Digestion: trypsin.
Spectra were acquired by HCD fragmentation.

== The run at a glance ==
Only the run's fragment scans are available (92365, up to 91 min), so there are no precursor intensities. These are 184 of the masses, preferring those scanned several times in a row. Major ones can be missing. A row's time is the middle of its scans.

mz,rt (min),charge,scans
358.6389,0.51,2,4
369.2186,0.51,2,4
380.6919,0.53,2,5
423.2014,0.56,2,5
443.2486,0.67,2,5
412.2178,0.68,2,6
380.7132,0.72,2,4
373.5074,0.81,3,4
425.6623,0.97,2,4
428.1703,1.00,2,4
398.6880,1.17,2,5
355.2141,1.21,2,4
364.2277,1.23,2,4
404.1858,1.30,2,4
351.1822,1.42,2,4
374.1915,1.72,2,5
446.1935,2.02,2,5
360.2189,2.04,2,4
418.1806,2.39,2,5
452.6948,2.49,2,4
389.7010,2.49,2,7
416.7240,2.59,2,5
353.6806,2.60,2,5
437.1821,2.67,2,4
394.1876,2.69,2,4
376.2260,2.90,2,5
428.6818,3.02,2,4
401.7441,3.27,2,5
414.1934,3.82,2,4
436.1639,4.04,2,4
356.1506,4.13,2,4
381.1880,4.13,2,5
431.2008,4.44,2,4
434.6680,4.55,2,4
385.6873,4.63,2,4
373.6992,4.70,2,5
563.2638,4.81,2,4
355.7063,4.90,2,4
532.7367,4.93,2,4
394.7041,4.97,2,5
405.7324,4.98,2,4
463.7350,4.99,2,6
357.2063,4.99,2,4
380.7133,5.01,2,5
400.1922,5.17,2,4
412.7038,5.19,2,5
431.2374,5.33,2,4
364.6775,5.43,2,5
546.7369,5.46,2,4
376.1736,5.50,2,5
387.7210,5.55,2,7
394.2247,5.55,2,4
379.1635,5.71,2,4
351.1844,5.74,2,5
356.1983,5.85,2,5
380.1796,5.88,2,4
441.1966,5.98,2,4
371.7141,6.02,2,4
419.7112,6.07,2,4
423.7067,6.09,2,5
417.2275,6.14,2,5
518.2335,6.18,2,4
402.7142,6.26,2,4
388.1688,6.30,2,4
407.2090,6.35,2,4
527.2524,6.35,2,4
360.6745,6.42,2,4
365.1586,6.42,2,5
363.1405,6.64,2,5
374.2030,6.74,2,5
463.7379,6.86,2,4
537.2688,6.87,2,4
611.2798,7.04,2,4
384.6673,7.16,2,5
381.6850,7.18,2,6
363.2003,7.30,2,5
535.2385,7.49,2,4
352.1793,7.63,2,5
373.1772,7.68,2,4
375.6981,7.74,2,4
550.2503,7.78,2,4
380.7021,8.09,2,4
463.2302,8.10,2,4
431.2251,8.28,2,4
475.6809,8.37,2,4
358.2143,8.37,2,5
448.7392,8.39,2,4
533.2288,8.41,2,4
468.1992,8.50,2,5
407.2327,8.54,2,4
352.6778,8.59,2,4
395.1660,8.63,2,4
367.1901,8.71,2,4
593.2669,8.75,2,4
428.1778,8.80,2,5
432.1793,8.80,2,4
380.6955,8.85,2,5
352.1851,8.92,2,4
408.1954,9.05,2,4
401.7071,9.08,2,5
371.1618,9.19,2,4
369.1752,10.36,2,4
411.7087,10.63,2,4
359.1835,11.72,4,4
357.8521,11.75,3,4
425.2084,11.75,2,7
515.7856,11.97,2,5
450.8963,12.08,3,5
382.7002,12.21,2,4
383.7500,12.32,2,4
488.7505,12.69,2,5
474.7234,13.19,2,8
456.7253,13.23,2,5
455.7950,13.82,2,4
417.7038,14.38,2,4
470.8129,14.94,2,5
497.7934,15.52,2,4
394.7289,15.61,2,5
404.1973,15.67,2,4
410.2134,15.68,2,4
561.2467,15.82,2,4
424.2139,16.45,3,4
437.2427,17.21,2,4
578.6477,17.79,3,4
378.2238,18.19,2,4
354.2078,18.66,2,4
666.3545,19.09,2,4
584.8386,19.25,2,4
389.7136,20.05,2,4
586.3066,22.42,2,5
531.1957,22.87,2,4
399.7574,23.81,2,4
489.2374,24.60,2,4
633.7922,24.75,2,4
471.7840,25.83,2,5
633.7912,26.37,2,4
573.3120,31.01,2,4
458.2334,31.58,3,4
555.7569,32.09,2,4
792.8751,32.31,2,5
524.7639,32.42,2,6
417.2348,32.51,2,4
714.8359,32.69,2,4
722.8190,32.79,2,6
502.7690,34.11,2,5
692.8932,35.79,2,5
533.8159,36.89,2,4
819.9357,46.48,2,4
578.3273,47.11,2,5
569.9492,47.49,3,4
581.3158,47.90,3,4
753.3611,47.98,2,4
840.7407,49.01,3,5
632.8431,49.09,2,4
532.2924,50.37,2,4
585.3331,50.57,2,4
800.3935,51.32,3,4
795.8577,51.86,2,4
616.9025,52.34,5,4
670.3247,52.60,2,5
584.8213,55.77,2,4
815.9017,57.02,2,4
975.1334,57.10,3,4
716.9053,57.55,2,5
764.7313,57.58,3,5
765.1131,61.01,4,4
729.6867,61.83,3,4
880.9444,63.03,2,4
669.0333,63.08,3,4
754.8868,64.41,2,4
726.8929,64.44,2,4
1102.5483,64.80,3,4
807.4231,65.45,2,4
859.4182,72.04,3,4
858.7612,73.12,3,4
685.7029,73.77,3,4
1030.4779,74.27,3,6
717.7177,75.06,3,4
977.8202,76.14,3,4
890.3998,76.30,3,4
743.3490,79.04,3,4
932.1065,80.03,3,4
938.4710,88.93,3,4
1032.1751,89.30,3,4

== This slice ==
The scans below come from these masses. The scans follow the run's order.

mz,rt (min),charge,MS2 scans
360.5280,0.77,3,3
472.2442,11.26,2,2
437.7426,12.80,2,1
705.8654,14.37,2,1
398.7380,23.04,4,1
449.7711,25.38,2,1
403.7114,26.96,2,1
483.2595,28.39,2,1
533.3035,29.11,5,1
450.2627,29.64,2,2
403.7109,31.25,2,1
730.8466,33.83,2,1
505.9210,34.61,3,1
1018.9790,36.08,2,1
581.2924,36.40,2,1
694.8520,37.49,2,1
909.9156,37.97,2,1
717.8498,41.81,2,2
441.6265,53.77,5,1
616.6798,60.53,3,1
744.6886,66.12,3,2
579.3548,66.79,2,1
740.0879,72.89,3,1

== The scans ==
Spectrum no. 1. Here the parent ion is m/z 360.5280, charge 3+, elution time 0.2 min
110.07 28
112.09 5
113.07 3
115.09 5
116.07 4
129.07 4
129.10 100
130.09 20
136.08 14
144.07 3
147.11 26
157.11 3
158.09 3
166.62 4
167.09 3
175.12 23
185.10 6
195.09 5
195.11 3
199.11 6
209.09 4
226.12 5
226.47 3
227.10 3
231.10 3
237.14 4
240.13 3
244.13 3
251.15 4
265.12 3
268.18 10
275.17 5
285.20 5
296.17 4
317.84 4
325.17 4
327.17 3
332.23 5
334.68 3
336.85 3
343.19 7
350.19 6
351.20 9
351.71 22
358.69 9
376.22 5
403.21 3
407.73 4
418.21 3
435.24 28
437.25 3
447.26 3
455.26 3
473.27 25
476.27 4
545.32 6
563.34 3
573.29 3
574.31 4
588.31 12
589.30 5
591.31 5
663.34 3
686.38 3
Labelled peaks: 147.11 = y1 +K; 275.17 = y2 +Q; 376.22 = y3 +T; 473.27 = y4 +P; 237.14 = y4++; 407.73 = y8++; 317.84 = y9+++ +H; 336.85 = y10+++ +G; 129.07 = b2 +AG; 403.21 = b9++; 129.10 = y1-H2O; 130.09 = y1-NH3; 455.26 = y4-H2O; 589.30 = b7-H2O; 327.17 = int(PTQ); 110.07 = immonium H; 112.09 = immonium R-NH3
Best hit: AGHGAGRPTQK [likely, 80%]; anything else [long shot, 20%]

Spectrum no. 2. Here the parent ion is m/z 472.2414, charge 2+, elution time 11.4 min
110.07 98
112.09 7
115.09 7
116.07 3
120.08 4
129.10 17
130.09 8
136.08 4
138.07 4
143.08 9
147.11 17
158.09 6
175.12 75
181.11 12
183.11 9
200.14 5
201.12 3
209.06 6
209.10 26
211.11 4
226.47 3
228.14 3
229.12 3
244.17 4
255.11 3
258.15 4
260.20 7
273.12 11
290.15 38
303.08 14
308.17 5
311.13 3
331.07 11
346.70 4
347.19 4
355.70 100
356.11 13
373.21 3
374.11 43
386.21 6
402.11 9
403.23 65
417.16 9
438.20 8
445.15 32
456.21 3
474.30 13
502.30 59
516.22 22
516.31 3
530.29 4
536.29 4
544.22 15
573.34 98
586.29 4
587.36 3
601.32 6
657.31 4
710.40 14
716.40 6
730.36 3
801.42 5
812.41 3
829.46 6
Labelled peaks: 175.12 = y1 +R; 530.29 = y4 +AFH; 601.32 = y5 +A; 730.36 = y6 +E; 143.08 = b2 +AA; 158.09 = y1-NH3; 115.09 = a2; 110.07 = immonium H; 112.09 = immonium R-NH3; 120.08 = immonium F
Best hit: AAAEAAFHR [very likely, 95%]

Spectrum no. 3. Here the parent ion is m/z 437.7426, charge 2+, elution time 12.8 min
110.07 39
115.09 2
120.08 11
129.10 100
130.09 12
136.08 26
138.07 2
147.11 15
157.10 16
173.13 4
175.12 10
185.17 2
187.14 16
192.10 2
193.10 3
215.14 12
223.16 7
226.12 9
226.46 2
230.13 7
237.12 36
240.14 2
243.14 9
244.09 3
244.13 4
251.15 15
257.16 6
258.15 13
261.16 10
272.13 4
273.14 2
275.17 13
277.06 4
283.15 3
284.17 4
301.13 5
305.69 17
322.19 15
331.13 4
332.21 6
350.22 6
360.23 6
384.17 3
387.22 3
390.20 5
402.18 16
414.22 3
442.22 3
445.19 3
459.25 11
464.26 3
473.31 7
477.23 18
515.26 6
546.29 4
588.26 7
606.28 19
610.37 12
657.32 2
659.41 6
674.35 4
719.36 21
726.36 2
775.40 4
Labelled peaks: 147.11 = y1 +K; 261.16 = y2 +N; 360.23 = y3 +V; 473.31 = y4 +L; 610.37 = y5 +H; 305.69 = y5++; 387.22 = y6++ +Y; 402.18 = b3 +TYH; 515.26 = b4 +L; 129.10 = y1-H2O; 130.09 = y1-NH3; 244.13 = y2-NH3; 384.17 = b3-H2O; 237.12 = a2; 350.22 = int(HLV); 414.22 = int(YHL); 464.26 = int(HLVN); 110.07 = immonium H; 136.08 = immonium Y
Best hit: TYHLVNK [near certain, 99%]

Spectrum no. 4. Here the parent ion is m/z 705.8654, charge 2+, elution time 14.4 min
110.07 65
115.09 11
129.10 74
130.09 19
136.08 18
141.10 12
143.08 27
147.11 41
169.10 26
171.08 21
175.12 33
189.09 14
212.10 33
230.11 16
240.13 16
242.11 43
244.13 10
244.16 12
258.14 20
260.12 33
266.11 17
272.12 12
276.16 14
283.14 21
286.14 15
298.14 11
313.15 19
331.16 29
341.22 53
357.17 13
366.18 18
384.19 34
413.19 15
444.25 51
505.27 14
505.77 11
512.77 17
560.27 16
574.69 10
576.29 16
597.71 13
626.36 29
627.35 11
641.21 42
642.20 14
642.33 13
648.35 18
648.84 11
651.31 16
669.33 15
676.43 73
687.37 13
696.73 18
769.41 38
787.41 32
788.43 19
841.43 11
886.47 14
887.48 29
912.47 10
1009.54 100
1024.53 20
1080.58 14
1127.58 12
Labelled peaks: 147.11 = y1 +K; 244.16 = y2 +P; 341.22 = y3 +P; 626.36 = y6 +PST; 841.43 = y8 +SQ; 912.47 = y9 +A; 1009.54 = y10 +P; 505.27 = y10++; 1080.58 = y11 +A; 189.09 = b2 +TS; 260.12 = b3 +A; 331.16 = b4 +A; 129.10 = y1-H2O; 130.09 = y1-NH3; 171.08 = b2-H2O; 242.11 = b3-H2O; 313.15 = b4-H2O; 384.19 = b5-H2O; 212.10 = int(SAA-H2O); 230.11 = int(SAA); 240.13 = int(AAP); 286.14 = int(PST)
Best hit: TSAAAPASQPSTPPK [near certain, 99%]

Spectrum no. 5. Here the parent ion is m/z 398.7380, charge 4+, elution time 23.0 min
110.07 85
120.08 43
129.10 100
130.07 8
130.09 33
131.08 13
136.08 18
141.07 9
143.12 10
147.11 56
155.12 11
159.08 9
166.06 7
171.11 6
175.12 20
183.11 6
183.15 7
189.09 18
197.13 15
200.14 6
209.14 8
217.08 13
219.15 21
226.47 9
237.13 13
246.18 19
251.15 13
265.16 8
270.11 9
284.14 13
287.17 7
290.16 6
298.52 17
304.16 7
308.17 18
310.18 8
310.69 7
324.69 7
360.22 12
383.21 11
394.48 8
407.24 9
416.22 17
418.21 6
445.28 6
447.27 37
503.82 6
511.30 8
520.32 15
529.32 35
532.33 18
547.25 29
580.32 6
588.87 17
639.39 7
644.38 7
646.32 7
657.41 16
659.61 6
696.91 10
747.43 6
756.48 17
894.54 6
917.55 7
Labelled peaks: 147.11 = y1 +K; 246.18 = y2 +V; 529.32 = y4 +PW; 265.16 = y4++; 657.41 = y5 +K; 756.48 = y6 +V; 447.27 = y7++ +H; 298.52 = y7+++; 503.82 = y8++ +L; 532.33 = y9++ +G; 588.87 = y10++ +L; 696.91 = y12++ +SE; 200.14 = b2 +KA; 287.17 = b3 +S; 416.22 = b4 +E; 129.10 = y1-H2O; 130.09 = y1-NH3; 511.30 = y4-H2O; 644.38 = y11-H2O++; 183.11 = b2-NH3; 394.48 = p-NH3++++; 131.08 = int(AS-CO); 141.07 = int(AS-H2O); 143.12 = int(LG-CO); 159.08 = int(AS); 171.11 = int(LG); 189.09 = int(SE-CO); 209.14 = int(HV-CO); 217.08 = int(SE); 237.13 = int(HV); 251.15 = int(LH); 284.14 = int(PW); 308.17 = int(GLH); 407.24 = int(GLHV); 110.07 = immonium H
Best hit: KASELGLHVKPWVK [near certain, 99%]

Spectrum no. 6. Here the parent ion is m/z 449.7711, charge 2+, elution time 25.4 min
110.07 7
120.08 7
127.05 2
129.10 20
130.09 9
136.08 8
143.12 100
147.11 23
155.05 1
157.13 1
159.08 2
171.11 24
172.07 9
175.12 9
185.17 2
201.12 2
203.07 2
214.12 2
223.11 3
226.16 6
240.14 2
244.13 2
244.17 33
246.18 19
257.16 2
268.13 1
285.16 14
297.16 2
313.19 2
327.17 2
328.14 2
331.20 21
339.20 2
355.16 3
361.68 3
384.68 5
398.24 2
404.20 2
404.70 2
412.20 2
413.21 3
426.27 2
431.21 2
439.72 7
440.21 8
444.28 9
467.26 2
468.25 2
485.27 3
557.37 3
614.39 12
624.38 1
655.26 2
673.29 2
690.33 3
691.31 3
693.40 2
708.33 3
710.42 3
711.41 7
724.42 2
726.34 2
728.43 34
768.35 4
Labelled peaks: 147.11 = y1 +K; 244.17 = y2 +P; 331.20 = y3 +S; 444.28 = y4 +L; 557.37 = y5 +L; 614.39 = y6 +G; 728.43 = y7 +N; 171.11 = b2 +AV; 285.16 = b3 +N; 129.10 = y1-H2O; 130.09 = y1-NH3; 226.16 = y2-H2O; 313.19 = y3-H2O; 426.27 = y4-H2O; 710.42 = y7-H2O; 711.41 = y7-NH3; 268.13 = b3-NH3; 143.12 = a2; 257.16 = a3; 172.07 = int(NG); 201.12 = int(LS); 214.12 = int(VN); 398.24 = int(NGLL)
Best hit: AVNGLLSPK [near certain, 99%]

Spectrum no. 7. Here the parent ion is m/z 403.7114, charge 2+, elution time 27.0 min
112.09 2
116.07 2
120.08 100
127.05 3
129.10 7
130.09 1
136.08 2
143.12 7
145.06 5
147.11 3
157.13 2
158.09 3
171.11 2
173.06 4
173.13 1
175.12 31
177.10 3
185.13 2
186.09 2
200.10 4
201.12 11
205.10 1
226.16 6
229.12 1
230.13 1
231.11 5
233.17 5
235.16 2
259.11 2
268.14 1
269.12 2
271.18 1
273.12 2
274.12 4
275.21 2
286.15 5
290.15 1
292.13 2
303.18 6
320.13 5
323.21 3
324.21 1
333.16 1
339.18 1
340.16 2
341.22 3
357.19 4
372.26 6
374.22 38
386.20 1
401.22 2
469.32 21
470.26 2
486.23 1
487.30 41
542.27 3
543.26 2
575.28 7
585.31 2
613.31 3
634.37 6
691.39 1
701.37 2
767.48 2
Labelled peaks: 175.12 = y1 +R; 303.18 = y2 +Q; 374.22 = y3 +A; 487.30 = y4 +L; 634.37 = y5 +F; 691.39 = y6 +G; 173.06 = b2 +DG; 320.13 = b3 +F; 158.09 = y1-NH3; 286.15 = y2-NH3; 357.19 = y3-NH3; 486.23 = b5-H2O; 145.06 = a2; 292.13 = a3; 157.13 = int(LA-CO); 177.10 = int(GF-CO); 185.13 = int(LA); 200.10 = int(AQ); 205.10 = int(GF); 112.09 = immonium R-NH3; 120.08 = immonium F
Best hit: DGFLAQR [near certain, 99%]

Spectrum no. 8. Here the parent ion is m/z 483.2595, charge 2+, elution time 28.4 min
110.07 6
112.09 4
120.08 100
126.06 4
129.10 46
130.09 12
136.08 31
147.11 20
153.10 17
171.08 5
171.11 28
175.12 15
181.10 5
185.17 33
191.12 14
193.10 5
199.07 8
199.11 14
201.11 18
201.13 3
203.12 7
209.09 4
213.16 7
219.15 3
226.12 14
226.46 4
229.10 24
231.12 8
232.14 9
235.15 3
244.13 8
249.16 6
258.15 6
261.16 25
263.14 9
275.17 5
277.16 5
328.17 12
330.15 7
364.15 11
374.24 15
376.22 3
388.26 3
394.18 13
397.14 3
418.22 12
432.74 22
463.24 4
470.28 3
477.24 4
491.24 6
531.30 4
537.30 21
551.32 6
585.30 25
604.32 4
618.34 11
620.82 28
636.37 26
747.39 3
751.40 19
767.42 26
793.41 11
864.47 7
Labelled peaks: 147.11 = y1 +K; 261.16 = y2 +N; 374.24 = y3 +L; 537.30 = y4 +Y; 636.37 = y5 +V; 767.42 = y6 +M; 864.47 = y7 +P; 432.74 = y7++; 199.11 = b2 +TP; 330.15 = b3 +M; 129.10 = y1-H2O; 130.09 = y1-NH3; 244.13 = y2-NH3; 181.10 = b2-H2O; 171.11 = a2; 328.17 = int(PMV); 376.22 = int(VYL); 604.32 = int(PMVYL); 136.08 = immonium Y
Best hit: TPMVYLNK [near certain, 99%]

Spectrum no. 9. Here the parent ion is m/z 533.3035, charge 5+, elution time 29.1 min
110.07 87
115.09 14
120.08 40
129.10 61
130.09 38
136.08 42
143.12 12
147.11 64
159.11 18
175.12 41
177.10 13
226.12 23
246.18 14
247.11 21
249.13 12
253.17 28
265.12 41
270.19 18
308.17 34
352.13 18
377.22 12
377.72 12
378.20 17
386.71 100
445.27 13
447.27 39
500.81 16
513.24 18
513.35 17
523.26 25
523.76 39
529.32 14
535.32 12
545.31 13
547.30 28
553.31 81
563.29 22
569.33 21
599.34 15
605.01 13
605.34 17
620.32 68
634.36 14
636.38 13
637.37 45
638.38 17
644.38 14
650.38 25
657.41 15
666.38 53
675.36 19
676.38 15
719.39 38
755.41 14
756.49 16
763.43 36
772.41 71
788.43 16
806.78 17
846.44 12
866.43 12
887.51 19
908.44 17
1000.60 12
Labelled peaks: 147.11 = y1 +K; 246.18 = y2 +V; 887.51 = y7; 1000.60 = y8 +I; 569.33 = y9++ +H; 637.37 = y16+++; 270.19 = b2 +LR; 553.31 = b5 +PGE; 377.22 = b7++ +IS; 650.38 = b12++; 763.43 = b14++ +PE; 129.10 = y1-H2O; 130.09 = y1-NH3; 253.17 = b2-NH3; 175.12 = b3-H2O++; 666.38 = p++++; 676.38 = int(PRPVPE); 110.07 = immonium H; 136.08 = immonium Y
Best hit: LRPGEISPPRPVPEHIQRPPYVK [near certain, 99%]

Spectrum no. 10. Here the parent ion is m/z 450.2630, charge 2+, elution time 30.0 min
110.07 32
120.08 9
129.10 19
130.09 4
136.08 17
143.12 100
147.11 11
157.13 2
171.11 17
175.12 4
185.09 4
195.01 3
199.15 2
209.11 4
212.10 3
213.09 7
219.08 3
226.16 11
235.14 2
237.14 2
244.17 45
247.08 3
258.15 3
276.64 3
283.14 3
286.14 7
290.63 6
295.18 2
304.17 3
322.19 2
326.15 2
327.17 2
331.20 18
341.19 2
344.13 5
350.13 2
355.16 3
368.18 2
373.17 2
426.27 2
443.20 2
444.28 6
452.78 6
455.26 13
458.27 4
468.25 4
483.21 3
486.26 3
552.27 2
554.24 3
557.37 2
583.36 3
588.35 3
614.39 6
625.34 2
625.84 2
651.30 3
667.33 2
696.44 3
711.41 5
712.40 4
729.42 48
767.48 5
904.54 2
Compared with scan 6, this peptide measures about 0.98 Da heavier. The peaks in common include that scan's b2, y1, y2, y3, y4, y5 and y6. Moved by the same mass: scan 6's b3 to 286.14, y7 to 729.42.
Labelled peaks: 147.11 = y1 +K; 244.17 = y2 +P; 331.20 = y3 +S; 444.28 = y4 +L; 557.37 = y5 +L; 614.39 = y6 +G; 729.42 = y7 +N[Deamidated]; 171.11 = b2 +AV; 286.14 = b3 +N[Deamidated]; 129.10 = y1-H2O; 130.09 = y1-NH3; 226.16 = y2-H2O; 426.27 = y4-H2O; 711.41 = y7-H2O; 712.40 = y7-NH3; 143.12 = a2; 258.15 = a3; 185.09 = int(SP)
Best hit: AVN[Deamidated]GLLSPK [near certain, 99%]

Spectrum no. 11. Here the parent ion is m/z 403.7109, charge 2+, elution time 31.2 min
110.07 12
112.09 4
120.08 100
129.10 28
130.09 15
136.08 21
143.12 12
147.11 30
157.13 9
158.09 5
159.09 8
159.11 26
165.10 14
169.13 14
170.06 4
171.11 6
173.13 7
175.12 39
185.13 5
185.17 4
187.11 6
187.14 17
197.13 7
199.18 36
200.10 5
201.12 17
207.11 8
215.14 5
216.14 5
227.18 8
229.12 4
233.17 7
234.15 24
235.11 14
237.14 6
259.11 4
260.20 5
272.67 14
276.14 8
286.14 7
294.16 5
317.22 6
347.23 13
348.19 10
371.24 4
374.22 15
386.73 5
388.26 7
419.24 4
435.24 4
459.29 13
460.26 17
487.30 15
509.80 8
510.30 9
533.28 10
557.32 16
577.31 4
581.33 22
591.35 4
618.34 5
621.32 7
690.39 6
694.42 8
Same precursor as scan 7, but 4 min later. The peaks in common include scan 7's y1, y3 and y4.
Labelled peaks: 175.12 = y1 +R; 374.22 = y3 +AQ; 487.30 = y4 +L; 158.09 = y1-NH3; 460.26 = int(FLAQ); 112.09 = immonium R-NH3; 120.08 = immonium F
Best hit: DGFLAQR [very likely, 90%]

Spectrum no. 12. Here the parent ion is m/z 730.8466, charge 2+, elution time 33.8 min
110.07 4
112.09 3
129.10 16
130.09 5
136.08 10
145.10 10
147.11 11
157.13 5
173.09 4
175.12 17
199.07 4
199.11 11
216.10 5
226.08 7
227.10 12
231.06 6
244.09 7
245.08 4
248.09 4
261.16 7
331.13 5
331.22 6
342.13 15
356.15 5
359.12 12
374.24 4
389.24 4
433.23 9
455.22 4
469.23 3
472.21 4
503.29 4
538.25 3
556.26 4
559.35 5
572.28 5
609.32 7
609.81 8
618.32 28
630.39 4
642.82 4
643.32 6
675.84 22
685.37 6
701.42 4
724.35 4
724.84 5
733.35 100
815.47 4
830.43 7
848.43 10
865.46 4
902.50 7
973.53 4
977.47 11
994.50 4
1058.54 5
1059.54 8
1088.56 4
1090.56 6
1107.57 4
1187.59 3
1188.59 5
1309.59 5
Labelled peaks: 147.11 = y1 +K; 389.24 = y3 +LE; 559.35 = y5 +GL; 630.39 = y6 +A; 701.42 = y7 +A; 815.47 = y8 +N; 902.50 = y9 +S; 973.53 = y10 +A; 1088.56 = y11 +D; 244.09 = b2 +EN; 129.10 = y1-H2O; 130.09 = y1-NH3; 226.08 = b2-H2O; 216.10 = a2
Best hit: ENEDASNAAGLLEK [very likely, 90%]

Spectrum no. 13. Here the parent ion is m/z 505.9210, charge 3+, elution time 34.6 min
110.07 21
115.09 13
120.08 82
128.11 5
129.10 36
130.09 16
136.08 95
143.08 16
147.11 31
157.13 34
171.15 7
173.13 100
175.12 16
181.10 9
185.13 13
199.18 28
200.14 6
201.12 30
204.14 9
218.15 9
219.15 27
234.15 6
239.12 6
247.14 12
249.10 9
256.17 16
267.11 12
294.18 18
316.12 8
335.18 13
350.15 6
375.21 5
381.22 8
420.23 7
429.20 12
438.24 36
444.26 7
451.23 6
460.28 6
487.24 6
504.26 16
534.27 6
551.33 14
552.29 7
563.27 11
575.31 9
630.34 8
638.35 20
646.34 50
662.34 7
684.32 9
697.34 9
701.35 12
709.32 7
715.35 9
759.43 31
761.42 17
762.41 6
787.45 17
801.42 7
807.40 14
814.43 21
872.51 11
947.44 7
Labelled peaks: 147.11 = y1 +K; 294.18 = y2 +F; 381.22 = y3 +S; 438.24 = y4 +G; 551.33 = y5 +I; 638.35 = y6 +S; 801.42 = y7 +Y; 185.13 = b2 +AL; 451.23 = b4 +EH; 552.29 = b5 +T; 715.35 = b6 +Y; 129.10 = y1-H2O; 130.09 = y1-NH3; 420.23 = y4-H2O; 534.27 = b5-H2O; 697.34 = b6-H2O; 947.44 = b8-H2O; 157.13 = a2; 110.07 = immonium H; 120.08 = immonium F; 136.08 = immonium Y
Best hit: ALEHTYYSIGSFK [near certain, 99%]

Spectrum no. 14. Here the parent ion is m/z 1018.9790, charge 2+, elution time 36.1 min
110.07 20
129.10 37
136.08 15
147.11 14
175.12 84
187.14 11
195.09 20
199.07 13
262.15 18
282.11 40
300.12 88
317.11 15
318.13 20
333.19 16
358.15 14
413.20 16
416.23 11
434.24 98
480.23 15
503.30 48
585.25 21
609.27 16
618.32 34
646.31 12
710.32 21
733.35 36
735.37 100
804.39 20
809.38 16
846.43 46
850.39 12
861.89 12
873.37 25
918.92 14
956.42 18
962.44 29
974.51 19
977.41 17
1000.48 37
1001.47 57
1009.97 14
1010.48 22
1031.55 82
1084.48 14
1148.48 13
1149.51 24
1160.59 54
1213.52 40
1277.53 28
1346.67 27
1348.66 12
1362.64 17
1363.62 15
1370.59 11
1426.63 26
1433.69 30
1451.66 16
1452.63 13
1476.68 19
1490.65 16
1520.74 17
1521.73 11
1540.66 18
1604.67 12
Labelled peaks: 175.12 = y1 +R; 503.30 = y4 +TNI; 618.32 = y5 +D; 733.35 = y6 +D; 846.43 = y7 +L; 974.51 = y8 +K; 1031.55 = y9 +G; 1160.59 = y10 +E; 1346.67 = y11 +W; 1433.69 = y12 +S; 1520.74 = y13 +S; 804.39 = y14++ +S; 861.89 = y15++ +D; 918.92 = y16++ +N; 962.44 = y17++ +S; 710.32 = b13++; 1009.97 = p-H2O++; 1010.48 = p-NH3++; 317.11 = int(SND)
Best hit: ISNDSSSWEGKLDDTNIR [near certain, 99%]

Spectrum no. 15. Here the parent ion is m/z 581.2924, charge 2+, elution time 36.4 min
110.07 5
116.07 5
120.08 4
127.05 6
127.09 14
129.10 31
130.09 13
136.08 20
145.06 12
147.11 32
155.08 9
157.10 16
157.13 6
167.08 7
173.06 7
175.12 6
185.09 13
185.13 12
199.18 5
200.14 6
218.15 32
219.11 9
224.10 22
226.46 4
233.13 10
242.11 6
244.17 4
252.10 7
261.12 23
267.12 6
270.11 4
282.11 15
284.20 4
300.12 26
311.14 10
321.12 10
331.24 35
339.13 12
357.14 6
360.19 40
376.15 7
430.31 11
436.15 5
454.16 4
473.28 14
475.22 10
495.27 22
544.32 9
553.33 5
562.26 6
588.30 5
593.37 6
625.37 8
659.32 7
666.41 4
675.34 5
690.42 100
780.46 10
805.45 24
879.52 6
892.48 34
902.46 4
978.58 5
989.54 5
Labelled peaks: 147.11 = y1 +K; 218.15 = y2 +A; 331.24 = y3 +L; 430.31 = y4 +V; 593.37 = y5 +Y; 690.42 = y6 +P; 805.45 = y7 +D; 892.48 = y8 +S; 989.54 = y9 +P; 495.27 = y9++; 173.06 = b2 +DG; 270.11 = b3 +P; 357.14 = b4 +S; 129.10 = y1-H2O; 130.09 = y1-NH3; 200.14 = y2-H2O; 252.10 = b3-H2O; 339.13 = b4-H2O; 454.16 = b5-H2O; 145.06 = a2; 242.11 = a3; 127.09 = int(GP-CO); 155.08 = int(GP); 157.10 = int(PS-CO); 157.13 = int(LA-CO); 167.08 = int(PS-H2O); 185.09 = int(PS); 185.13 = int(LA); 233.13 = int(PY-CO); 261.12 = int(PY); 282.11 = int(PSD-H2O); 284.20 = int(VLA); 300.12 = int(PSD); 360.19 = int(PYV); 376.15 = int(DPY); 473.28 = int(PYVL); 475.22 = int(DPYV); 544.32 = int(PYVLA); 136.08 = immonium Y
Best hit: DGPSDPYVLAK [near certain, 99%]

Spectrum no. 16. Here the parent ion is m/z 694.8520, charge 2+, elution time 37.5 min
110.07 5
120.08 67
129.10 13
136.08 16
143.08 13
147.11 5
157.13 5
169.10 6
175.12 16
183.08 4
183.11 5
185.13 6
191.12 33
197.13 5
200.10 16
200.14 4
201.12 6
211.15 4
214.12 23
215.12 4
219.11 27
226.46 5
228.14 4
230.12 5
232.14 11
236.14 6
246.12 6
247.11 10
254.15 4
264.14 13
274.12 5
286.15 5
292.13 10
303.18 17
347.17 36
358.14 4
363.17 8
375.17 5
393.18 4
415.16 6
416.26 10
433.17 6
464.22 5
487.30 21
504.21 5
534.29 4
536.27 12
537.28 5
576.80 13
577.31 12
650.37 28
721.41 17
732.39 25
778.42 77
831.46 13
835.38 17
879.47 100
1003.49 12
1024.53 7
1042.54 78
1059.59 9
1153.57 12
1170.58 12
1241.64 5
Labelled peaks: 175.12 = y1 +R; 232.14 = y2 +G; 303.18 = y3 +A; 416.26 = y4 +I; 487.30 = y5 +A; 650.37 = y6 +Y; 721.41 = y7 +A; 778.42 = y8 +G; 879.47 = y9 +T; 1042.54 = y10 +Y; 1241.64 = y12 +AQ; 219.11 = b2 +FA; 347.17 = b3 +Q; 286.15 = y3-NH3; 1024.53 = y10-H2O; 1153.57 = y11-NH3; 576.80 = y11-H2O++; 191.12 = a2; 157.13 = int(AI-CO); 185.13 = int(AI); 200.10 = int(AQ); 230.12 = int(TGA); 264.14 = int(QY-CO); 292.13 = int(QY); 363.17 = int(AQY); 375.17 = int(QYT-H2O); 393.18 = int(QYT); 464.22 = int(AQYT); 120.08 = immonium F; 136.08 = immonium Y
Best hit: FAQYTGAYAIAGR [likely, 75%]; anything else [long shot, 25%]

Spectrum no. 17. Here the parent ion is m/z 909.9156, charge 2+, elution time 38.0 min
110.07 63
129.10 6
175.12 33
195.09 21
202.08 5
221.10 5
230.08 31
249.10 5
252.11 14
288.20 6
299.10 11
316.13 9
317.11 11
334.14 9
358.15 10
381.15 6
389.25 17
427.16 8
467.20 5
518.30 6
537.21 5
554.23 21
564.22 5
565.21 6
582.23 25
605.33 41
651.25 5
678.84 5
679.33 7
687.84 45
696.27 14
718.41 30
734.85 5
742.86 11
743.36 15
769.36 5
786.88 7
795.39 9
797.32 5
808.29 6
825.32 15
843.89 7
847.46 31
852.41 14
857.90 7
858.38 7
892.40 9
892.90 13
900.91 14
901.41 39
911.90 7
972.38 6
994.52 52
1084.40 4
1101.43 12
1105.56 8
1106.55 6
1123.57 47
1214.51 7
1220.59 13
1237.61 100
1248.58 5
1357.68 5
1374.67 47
Labelled peaks: 175.12 = y1 +R; 288.20 = y2 +L; 389.25 = y3 +T; 518.30 = y4 +E; 605.33 = y5 +S; 718.41 = y6 +I; 847.46 = y7 +E; 994.52 = y8 +F; 1123.57 = y9 +E; 1237.61 = y10 +N; 1374.67 = y11 +H; 687.84 = y11++; 795.39 = y13++ +SQ; 852.41 = y14++ +N; 230.08 = b2 +DN; 317.11 = b3 +S; 582.23 = b5 +QH; 696.27 = b6 +N; 825.32 = b7 +E; 972.38 = b8 +F; 1101.43 = b9 +E; 1214.51 = b10 +I; 1105.56 = y9-H2O; 1106.55 = y9-NH3; 1220.59 = y10-NH3; 678.84 = y11-H2O++; 679.33 = y11-NH3++; 742.86 = y12-H2O++; 743.36 = y12-NH3++; 786.88 = y13-NH3++; 843.89 = y14-NH3++; 299.10 = b3-H2O; 427.16 = b4-H2O; 564.22 = b5-H2O; 565.21 = b5-NH3; 808.29 = b7-NH3; 1084.40 = b9-NH3; 202.08 = a2; 554.23 = a5; 797.32 = a7; 900.91 = p-H2O++; 901.41 = p-NH3++; 252.11 = int(HN); 381.15 = int(HNE); 467.20 = int(NSQH); 110.07 = immonium H
Best hit: DNSQHNEFEISETLR [near certain, 99%]

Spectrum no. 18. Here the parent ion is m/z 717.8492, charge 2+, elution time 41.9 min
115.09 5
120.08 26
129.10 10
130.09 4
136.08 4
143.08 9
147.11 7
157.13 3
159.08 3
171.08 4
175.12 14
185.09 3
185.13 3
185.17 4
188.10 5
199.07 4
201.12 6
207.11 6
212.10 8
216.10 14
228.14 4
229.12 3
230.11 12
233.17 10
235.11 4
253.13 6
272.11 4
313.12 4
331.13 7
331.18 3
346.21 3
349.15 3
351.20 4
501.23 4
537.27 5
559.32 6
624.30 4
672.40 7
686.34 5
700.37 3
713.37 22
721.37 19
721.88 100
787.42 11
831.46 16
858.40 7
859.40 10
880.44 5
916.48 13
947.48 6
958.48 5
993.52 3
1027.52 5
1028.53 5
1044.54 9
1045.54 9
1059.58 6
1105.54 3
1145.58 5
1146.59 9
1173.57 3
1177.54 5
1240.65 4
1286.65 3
Labelled peaks: 175.12 = y1 +R; 559.32 = y5; 672.40 = y6 +L; 916.48 = y8 +ED; 1044.54 = y9 +Q; 1145.58 = y10 +T; 159.08 = b2 +AS; 1027.52 = y9-NH3; 272.11 = b3-H2O; 1028.53 = y9-NH3 isotope
Best hit: ASMTQEDLAELAR [very likely, 90%]
Likely co-fragmented peptide: NTDFVAYSGEGFK [z=2] - 147.11 = y1; 216.10 = b2; 331.13 = b3; 351.20 = y3; 537.27 = y5; 624.30 = y6; 858.40 = y8

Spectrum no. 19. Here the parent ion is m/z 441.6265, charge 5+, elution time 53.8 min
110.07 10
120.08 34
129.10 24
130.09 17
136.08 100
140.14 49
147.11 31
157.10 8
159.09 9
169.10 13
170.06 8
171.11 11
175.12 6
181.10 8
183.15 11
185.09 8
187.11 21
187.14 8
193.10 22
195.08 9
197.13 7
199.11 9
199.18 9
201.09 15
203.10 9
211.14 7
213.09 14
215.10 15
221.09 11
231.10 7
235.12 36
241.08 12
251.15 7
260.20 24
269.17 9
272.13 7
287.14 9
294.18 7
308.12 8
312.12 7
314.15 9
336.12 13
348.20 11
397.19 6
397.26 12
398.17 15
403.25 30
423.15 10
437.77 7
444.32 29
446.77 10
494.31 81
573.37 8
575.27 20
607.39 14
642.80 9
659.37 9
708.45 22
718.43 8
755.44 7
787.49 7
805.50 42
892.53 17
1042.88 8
Labelled peaks: 147.11 = y1 +K; 260.20 = y2 +L; 397.26 = y3 +H; 494.31 = y4 +P; 607.39 = y5 +L; 708.45 = y6 +T; 805.50 = y7 +P; 403.25 = y7++; 269.17 = y7+++; 892.53 = y8 +S; 446.77 = y8++; 575.27 = b10++; 129.10 = y1-H2O; 130.09 = y1-NH3; 787.49 = y7-H2O; 437.77 = y8-H2O++; 157.10 = int(SP-CO); 171.11 = int(PT-CO); 181.10 = int(PT-H2O); 183.15 = int(PL-CO); 185.09 = int(SP); 187.11 = int(VD-CO); 193.10 = int(GY-CO); 199.11 = int(PT); 211.14 = int(PL); 215.10 = int(VD); 221.09 = int(GY); 235.12 = int(PH); 251.15 = int(HL); 272.13 = int(VDG); 308.12 = int(GYS); 336.12 = int(DGY); 348.20 = int(LPH); 110.07 = immonium H; 136.08 = immonium Y; 159.09 = immonium W
Best hit: WKPLTDVVDGYSPTLPHLK + a calcium ion in place of two protons (+37.947 Da) (site open) [very likely, 90%]

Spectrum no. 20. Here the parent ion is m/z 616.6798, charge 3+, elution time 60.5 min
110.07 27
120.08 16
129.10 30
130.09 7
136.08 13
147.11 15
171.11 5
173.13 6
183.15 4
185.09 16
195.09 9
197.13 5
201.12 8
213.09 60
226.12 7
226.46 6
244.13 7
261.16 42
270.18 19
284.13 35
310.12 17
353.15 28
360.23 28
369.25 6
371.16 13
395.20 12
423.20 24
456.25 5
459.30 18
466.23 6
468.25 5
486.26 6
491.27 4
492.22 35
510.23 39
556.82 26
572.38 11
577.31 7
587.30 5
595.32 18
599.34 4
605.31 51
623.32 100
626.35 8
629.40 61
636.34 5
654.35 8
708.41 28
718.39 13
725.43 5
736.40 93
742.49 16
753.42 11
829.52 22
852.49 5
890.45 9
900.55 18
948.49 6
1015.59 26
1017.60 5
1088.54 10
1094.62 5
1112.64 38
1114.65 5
Labelled peaks: 147.11 = y1 +K; 261.16 = y2 +N; 360.23 = y3 +V; 459.30 = y4 +V; 572.38 = y5 +L; 629.40 = y6 +G; 742.49 = y7 +I; 829.52 = y8 +S; 900.55 = y9 +A; 1015.59 = y10 +D; 1112.64 = y11 +P; 556.82 = y11++; 195.09 = b2 +HG; 310.12 = b3 +D; 423.20 = b4 +I; 510.23 = b5 +S; 623.32 = b6 +L; 736.40 = b7 +L; 948.49 = b9 +PD; 129.10 = y1-H2O; 130.09 = y1-NH3; 244.13 = y2-NH3; 1094.62 = y11-H2O; 492.22 = b5-H2O; 605.31 = b6-H2O; 718.39 = b7-H2O; 1088.54 = b11-H2O; 595.32 = a6; 708.41 = a7; 171.11 = int(IG); 173.13 = int(IS-CO); 185.09 = int(PD-CO); 201.12 = int(IS); 213.09 = int(PD); 270.18 = int(GLV); 284.13 = int(PDA); 369.25 = int(GLVV); 371.16 = int(PDAS); 110.07 = immonium H
Best hit: HGDISLLPDASIGLVVNK [near certain, 99%]

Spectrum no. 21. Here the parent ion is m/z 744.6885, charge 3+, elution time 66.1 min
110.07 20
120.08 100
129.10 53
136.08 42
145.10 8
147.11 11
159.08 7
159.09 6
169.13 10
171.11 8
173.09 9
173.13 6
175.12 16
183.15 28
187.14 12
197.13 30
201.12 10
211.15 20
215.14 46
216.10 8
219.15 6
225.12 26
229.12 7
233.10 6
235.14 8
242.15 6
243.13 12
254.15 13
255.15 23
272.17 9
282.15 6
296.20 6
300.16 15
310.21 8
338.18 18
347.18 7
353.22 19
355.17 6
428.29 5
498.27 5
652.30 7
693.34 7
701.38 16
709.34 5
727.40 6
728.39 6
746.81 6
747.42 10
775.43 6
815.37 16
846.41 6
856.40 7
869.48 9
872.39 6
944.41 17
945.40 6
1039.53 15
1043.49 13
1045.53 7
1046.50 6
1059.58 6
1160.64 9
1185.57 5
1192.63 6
Labelled peaks: 175.12 = y1 +R; 338.18 = y2 +Y; 652.30 = y5 +QAD; 815.37 = y6 +Y; 944.41 = y7 +E; 1043.49 = y8 +V; 846.41 = b8; 219.15 = a2; 282.15 = int(GEL-H2O); 300.16 = int(GEL); 120.08 = immonium F; 136.08 = immonium Y
Best hit: FVNEGELGPFVVEYQADYR [very likely, 90%]

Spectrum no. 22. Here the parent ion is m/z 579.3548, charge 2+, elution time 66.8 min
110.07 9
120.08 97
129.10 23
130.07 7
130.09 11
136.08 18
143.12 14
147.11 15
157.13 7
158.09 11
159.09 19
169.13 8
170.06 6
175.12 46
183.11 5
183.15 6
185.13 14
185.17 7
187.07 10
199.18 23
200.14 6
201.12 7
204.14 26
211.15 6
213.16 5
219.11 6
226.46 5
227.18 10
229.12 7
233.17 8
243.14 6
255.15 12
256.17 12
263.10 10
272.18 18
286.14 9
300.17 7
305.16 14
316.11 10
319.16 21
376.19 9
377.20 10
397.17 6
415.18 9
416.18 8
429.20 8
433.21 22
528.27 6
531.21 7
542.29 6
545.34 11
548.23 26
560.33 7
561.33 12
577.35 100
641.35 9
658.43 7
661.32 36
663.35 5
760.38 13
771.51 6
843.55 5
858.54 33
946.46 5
Labelled peaks: 175.12 = y1 +R; 545.34 = y5; 658.43 = y6 +I; 771.51 = y7 +L; 858.54 = y8 +S; 158.09 = y1-NH3; 272.18 = a2; 159.09 = immonium W
Best hit: WLSLIAVVTR [very likely, 90%]

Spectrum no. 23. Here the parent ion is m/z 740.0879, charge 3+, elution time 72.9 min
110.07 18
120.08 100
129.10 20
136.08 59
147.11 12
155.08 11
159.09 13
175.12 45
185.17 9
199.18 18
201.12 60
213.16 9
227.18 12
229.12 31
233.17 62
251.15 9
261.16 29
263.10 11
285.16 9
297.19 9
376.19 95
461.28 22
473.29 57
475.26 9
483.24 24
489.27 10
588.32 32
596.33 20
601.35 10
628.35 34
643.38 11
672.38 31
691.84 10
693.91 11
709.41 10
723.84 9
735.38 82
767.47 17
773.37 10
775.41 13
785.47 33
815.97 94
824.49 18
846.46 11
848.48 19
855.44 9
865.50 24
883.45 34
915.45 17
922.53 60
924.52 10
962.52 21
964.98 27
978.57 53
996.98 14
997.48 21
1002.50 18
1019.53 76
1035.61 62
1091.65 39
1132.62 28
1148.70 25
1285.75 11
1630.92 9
Labelled peaks: 175.12 = y1 +R; 601.35 = y6; 672.38 = y7 +A; 785.47 = y8 +L; 922.53 = y9 +H; 1035.61 = y10 +L; 1148.70 = y11 +I; 1285.75 = y12 +H; 643.38 = y12++; 693.91 = y13++ +T; 1630.92 = y15 +PF; 815.97 = y15++; 865.50 = y16++ +V; 261.16 = b2 +LF; 376.19 = b3 +D; 489.27 = b4 +I; 233.17 = a2; 461.28 = a4; 185.17 = int(IV-CO); 199.18 = int(IL-CO); 201.12 = int(DI-CO); 213.16 = int(IV); 227.18 = int(IL); 229.12 = int(DI); 251.15 = int(HI); 263.10 = int(FD); 475.26 = int(FDIV); 483.24 = int(PFTH); 596.33 = int(PFTHI); 709.41 = int(PFTHIL); 110.07 = immonium H; 120.08 = immonium F
Best hit: LFDIVPFTHILHLAAQAGVR [near certain, 98%]

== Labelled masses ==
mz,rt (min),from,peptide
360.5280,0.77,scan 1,AGHGAGRPTQK (uncertain)
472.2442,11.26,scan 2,AAAEAAFHR
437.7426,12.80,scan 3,TYHLVNK
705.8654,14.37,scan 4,TSAAAPASQPSTPPK
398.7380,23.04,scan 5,KASELGLHVKPWVK
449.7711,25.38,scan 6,AVNGLLSPK
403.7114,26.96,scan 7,DGFLAQR
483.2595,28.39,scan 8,TPMVYLNK
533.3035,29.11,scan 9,LRPGEISPPRPVPEHIQRPPYVK
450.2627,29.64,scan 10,AVN[Deamidated]GLLSPK
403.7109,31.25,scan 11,DGFLAQR
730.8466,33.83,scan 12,ENEDASNAAGLLEK
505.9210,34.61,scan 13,ALEHTYYSIGSFK
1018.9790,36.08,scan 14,ISNDSSSWEGKLDDTNIR
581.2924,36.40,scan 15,DGPSDPYVLAK
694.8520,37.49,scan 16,FAQYTGAYAIAGR (uncertain)
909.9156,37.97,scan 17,DNSQHNEFEISETLR
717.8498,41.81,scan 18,ASMTQEDLAELAR
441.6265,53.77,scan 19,WKPLTDVVDGYSPTLPHLK with a calcium ion in place of two protons (+37.947 Da) (unlocalised)
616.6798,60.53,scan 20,HGDISLLPDASIGLVVNK
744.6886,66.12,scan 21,FVNEGELGPFVVEYQADYR
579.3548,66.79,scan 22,WLSLIAVVTR
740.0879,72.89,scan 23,LFDIVPFTHILHLAAQAGVR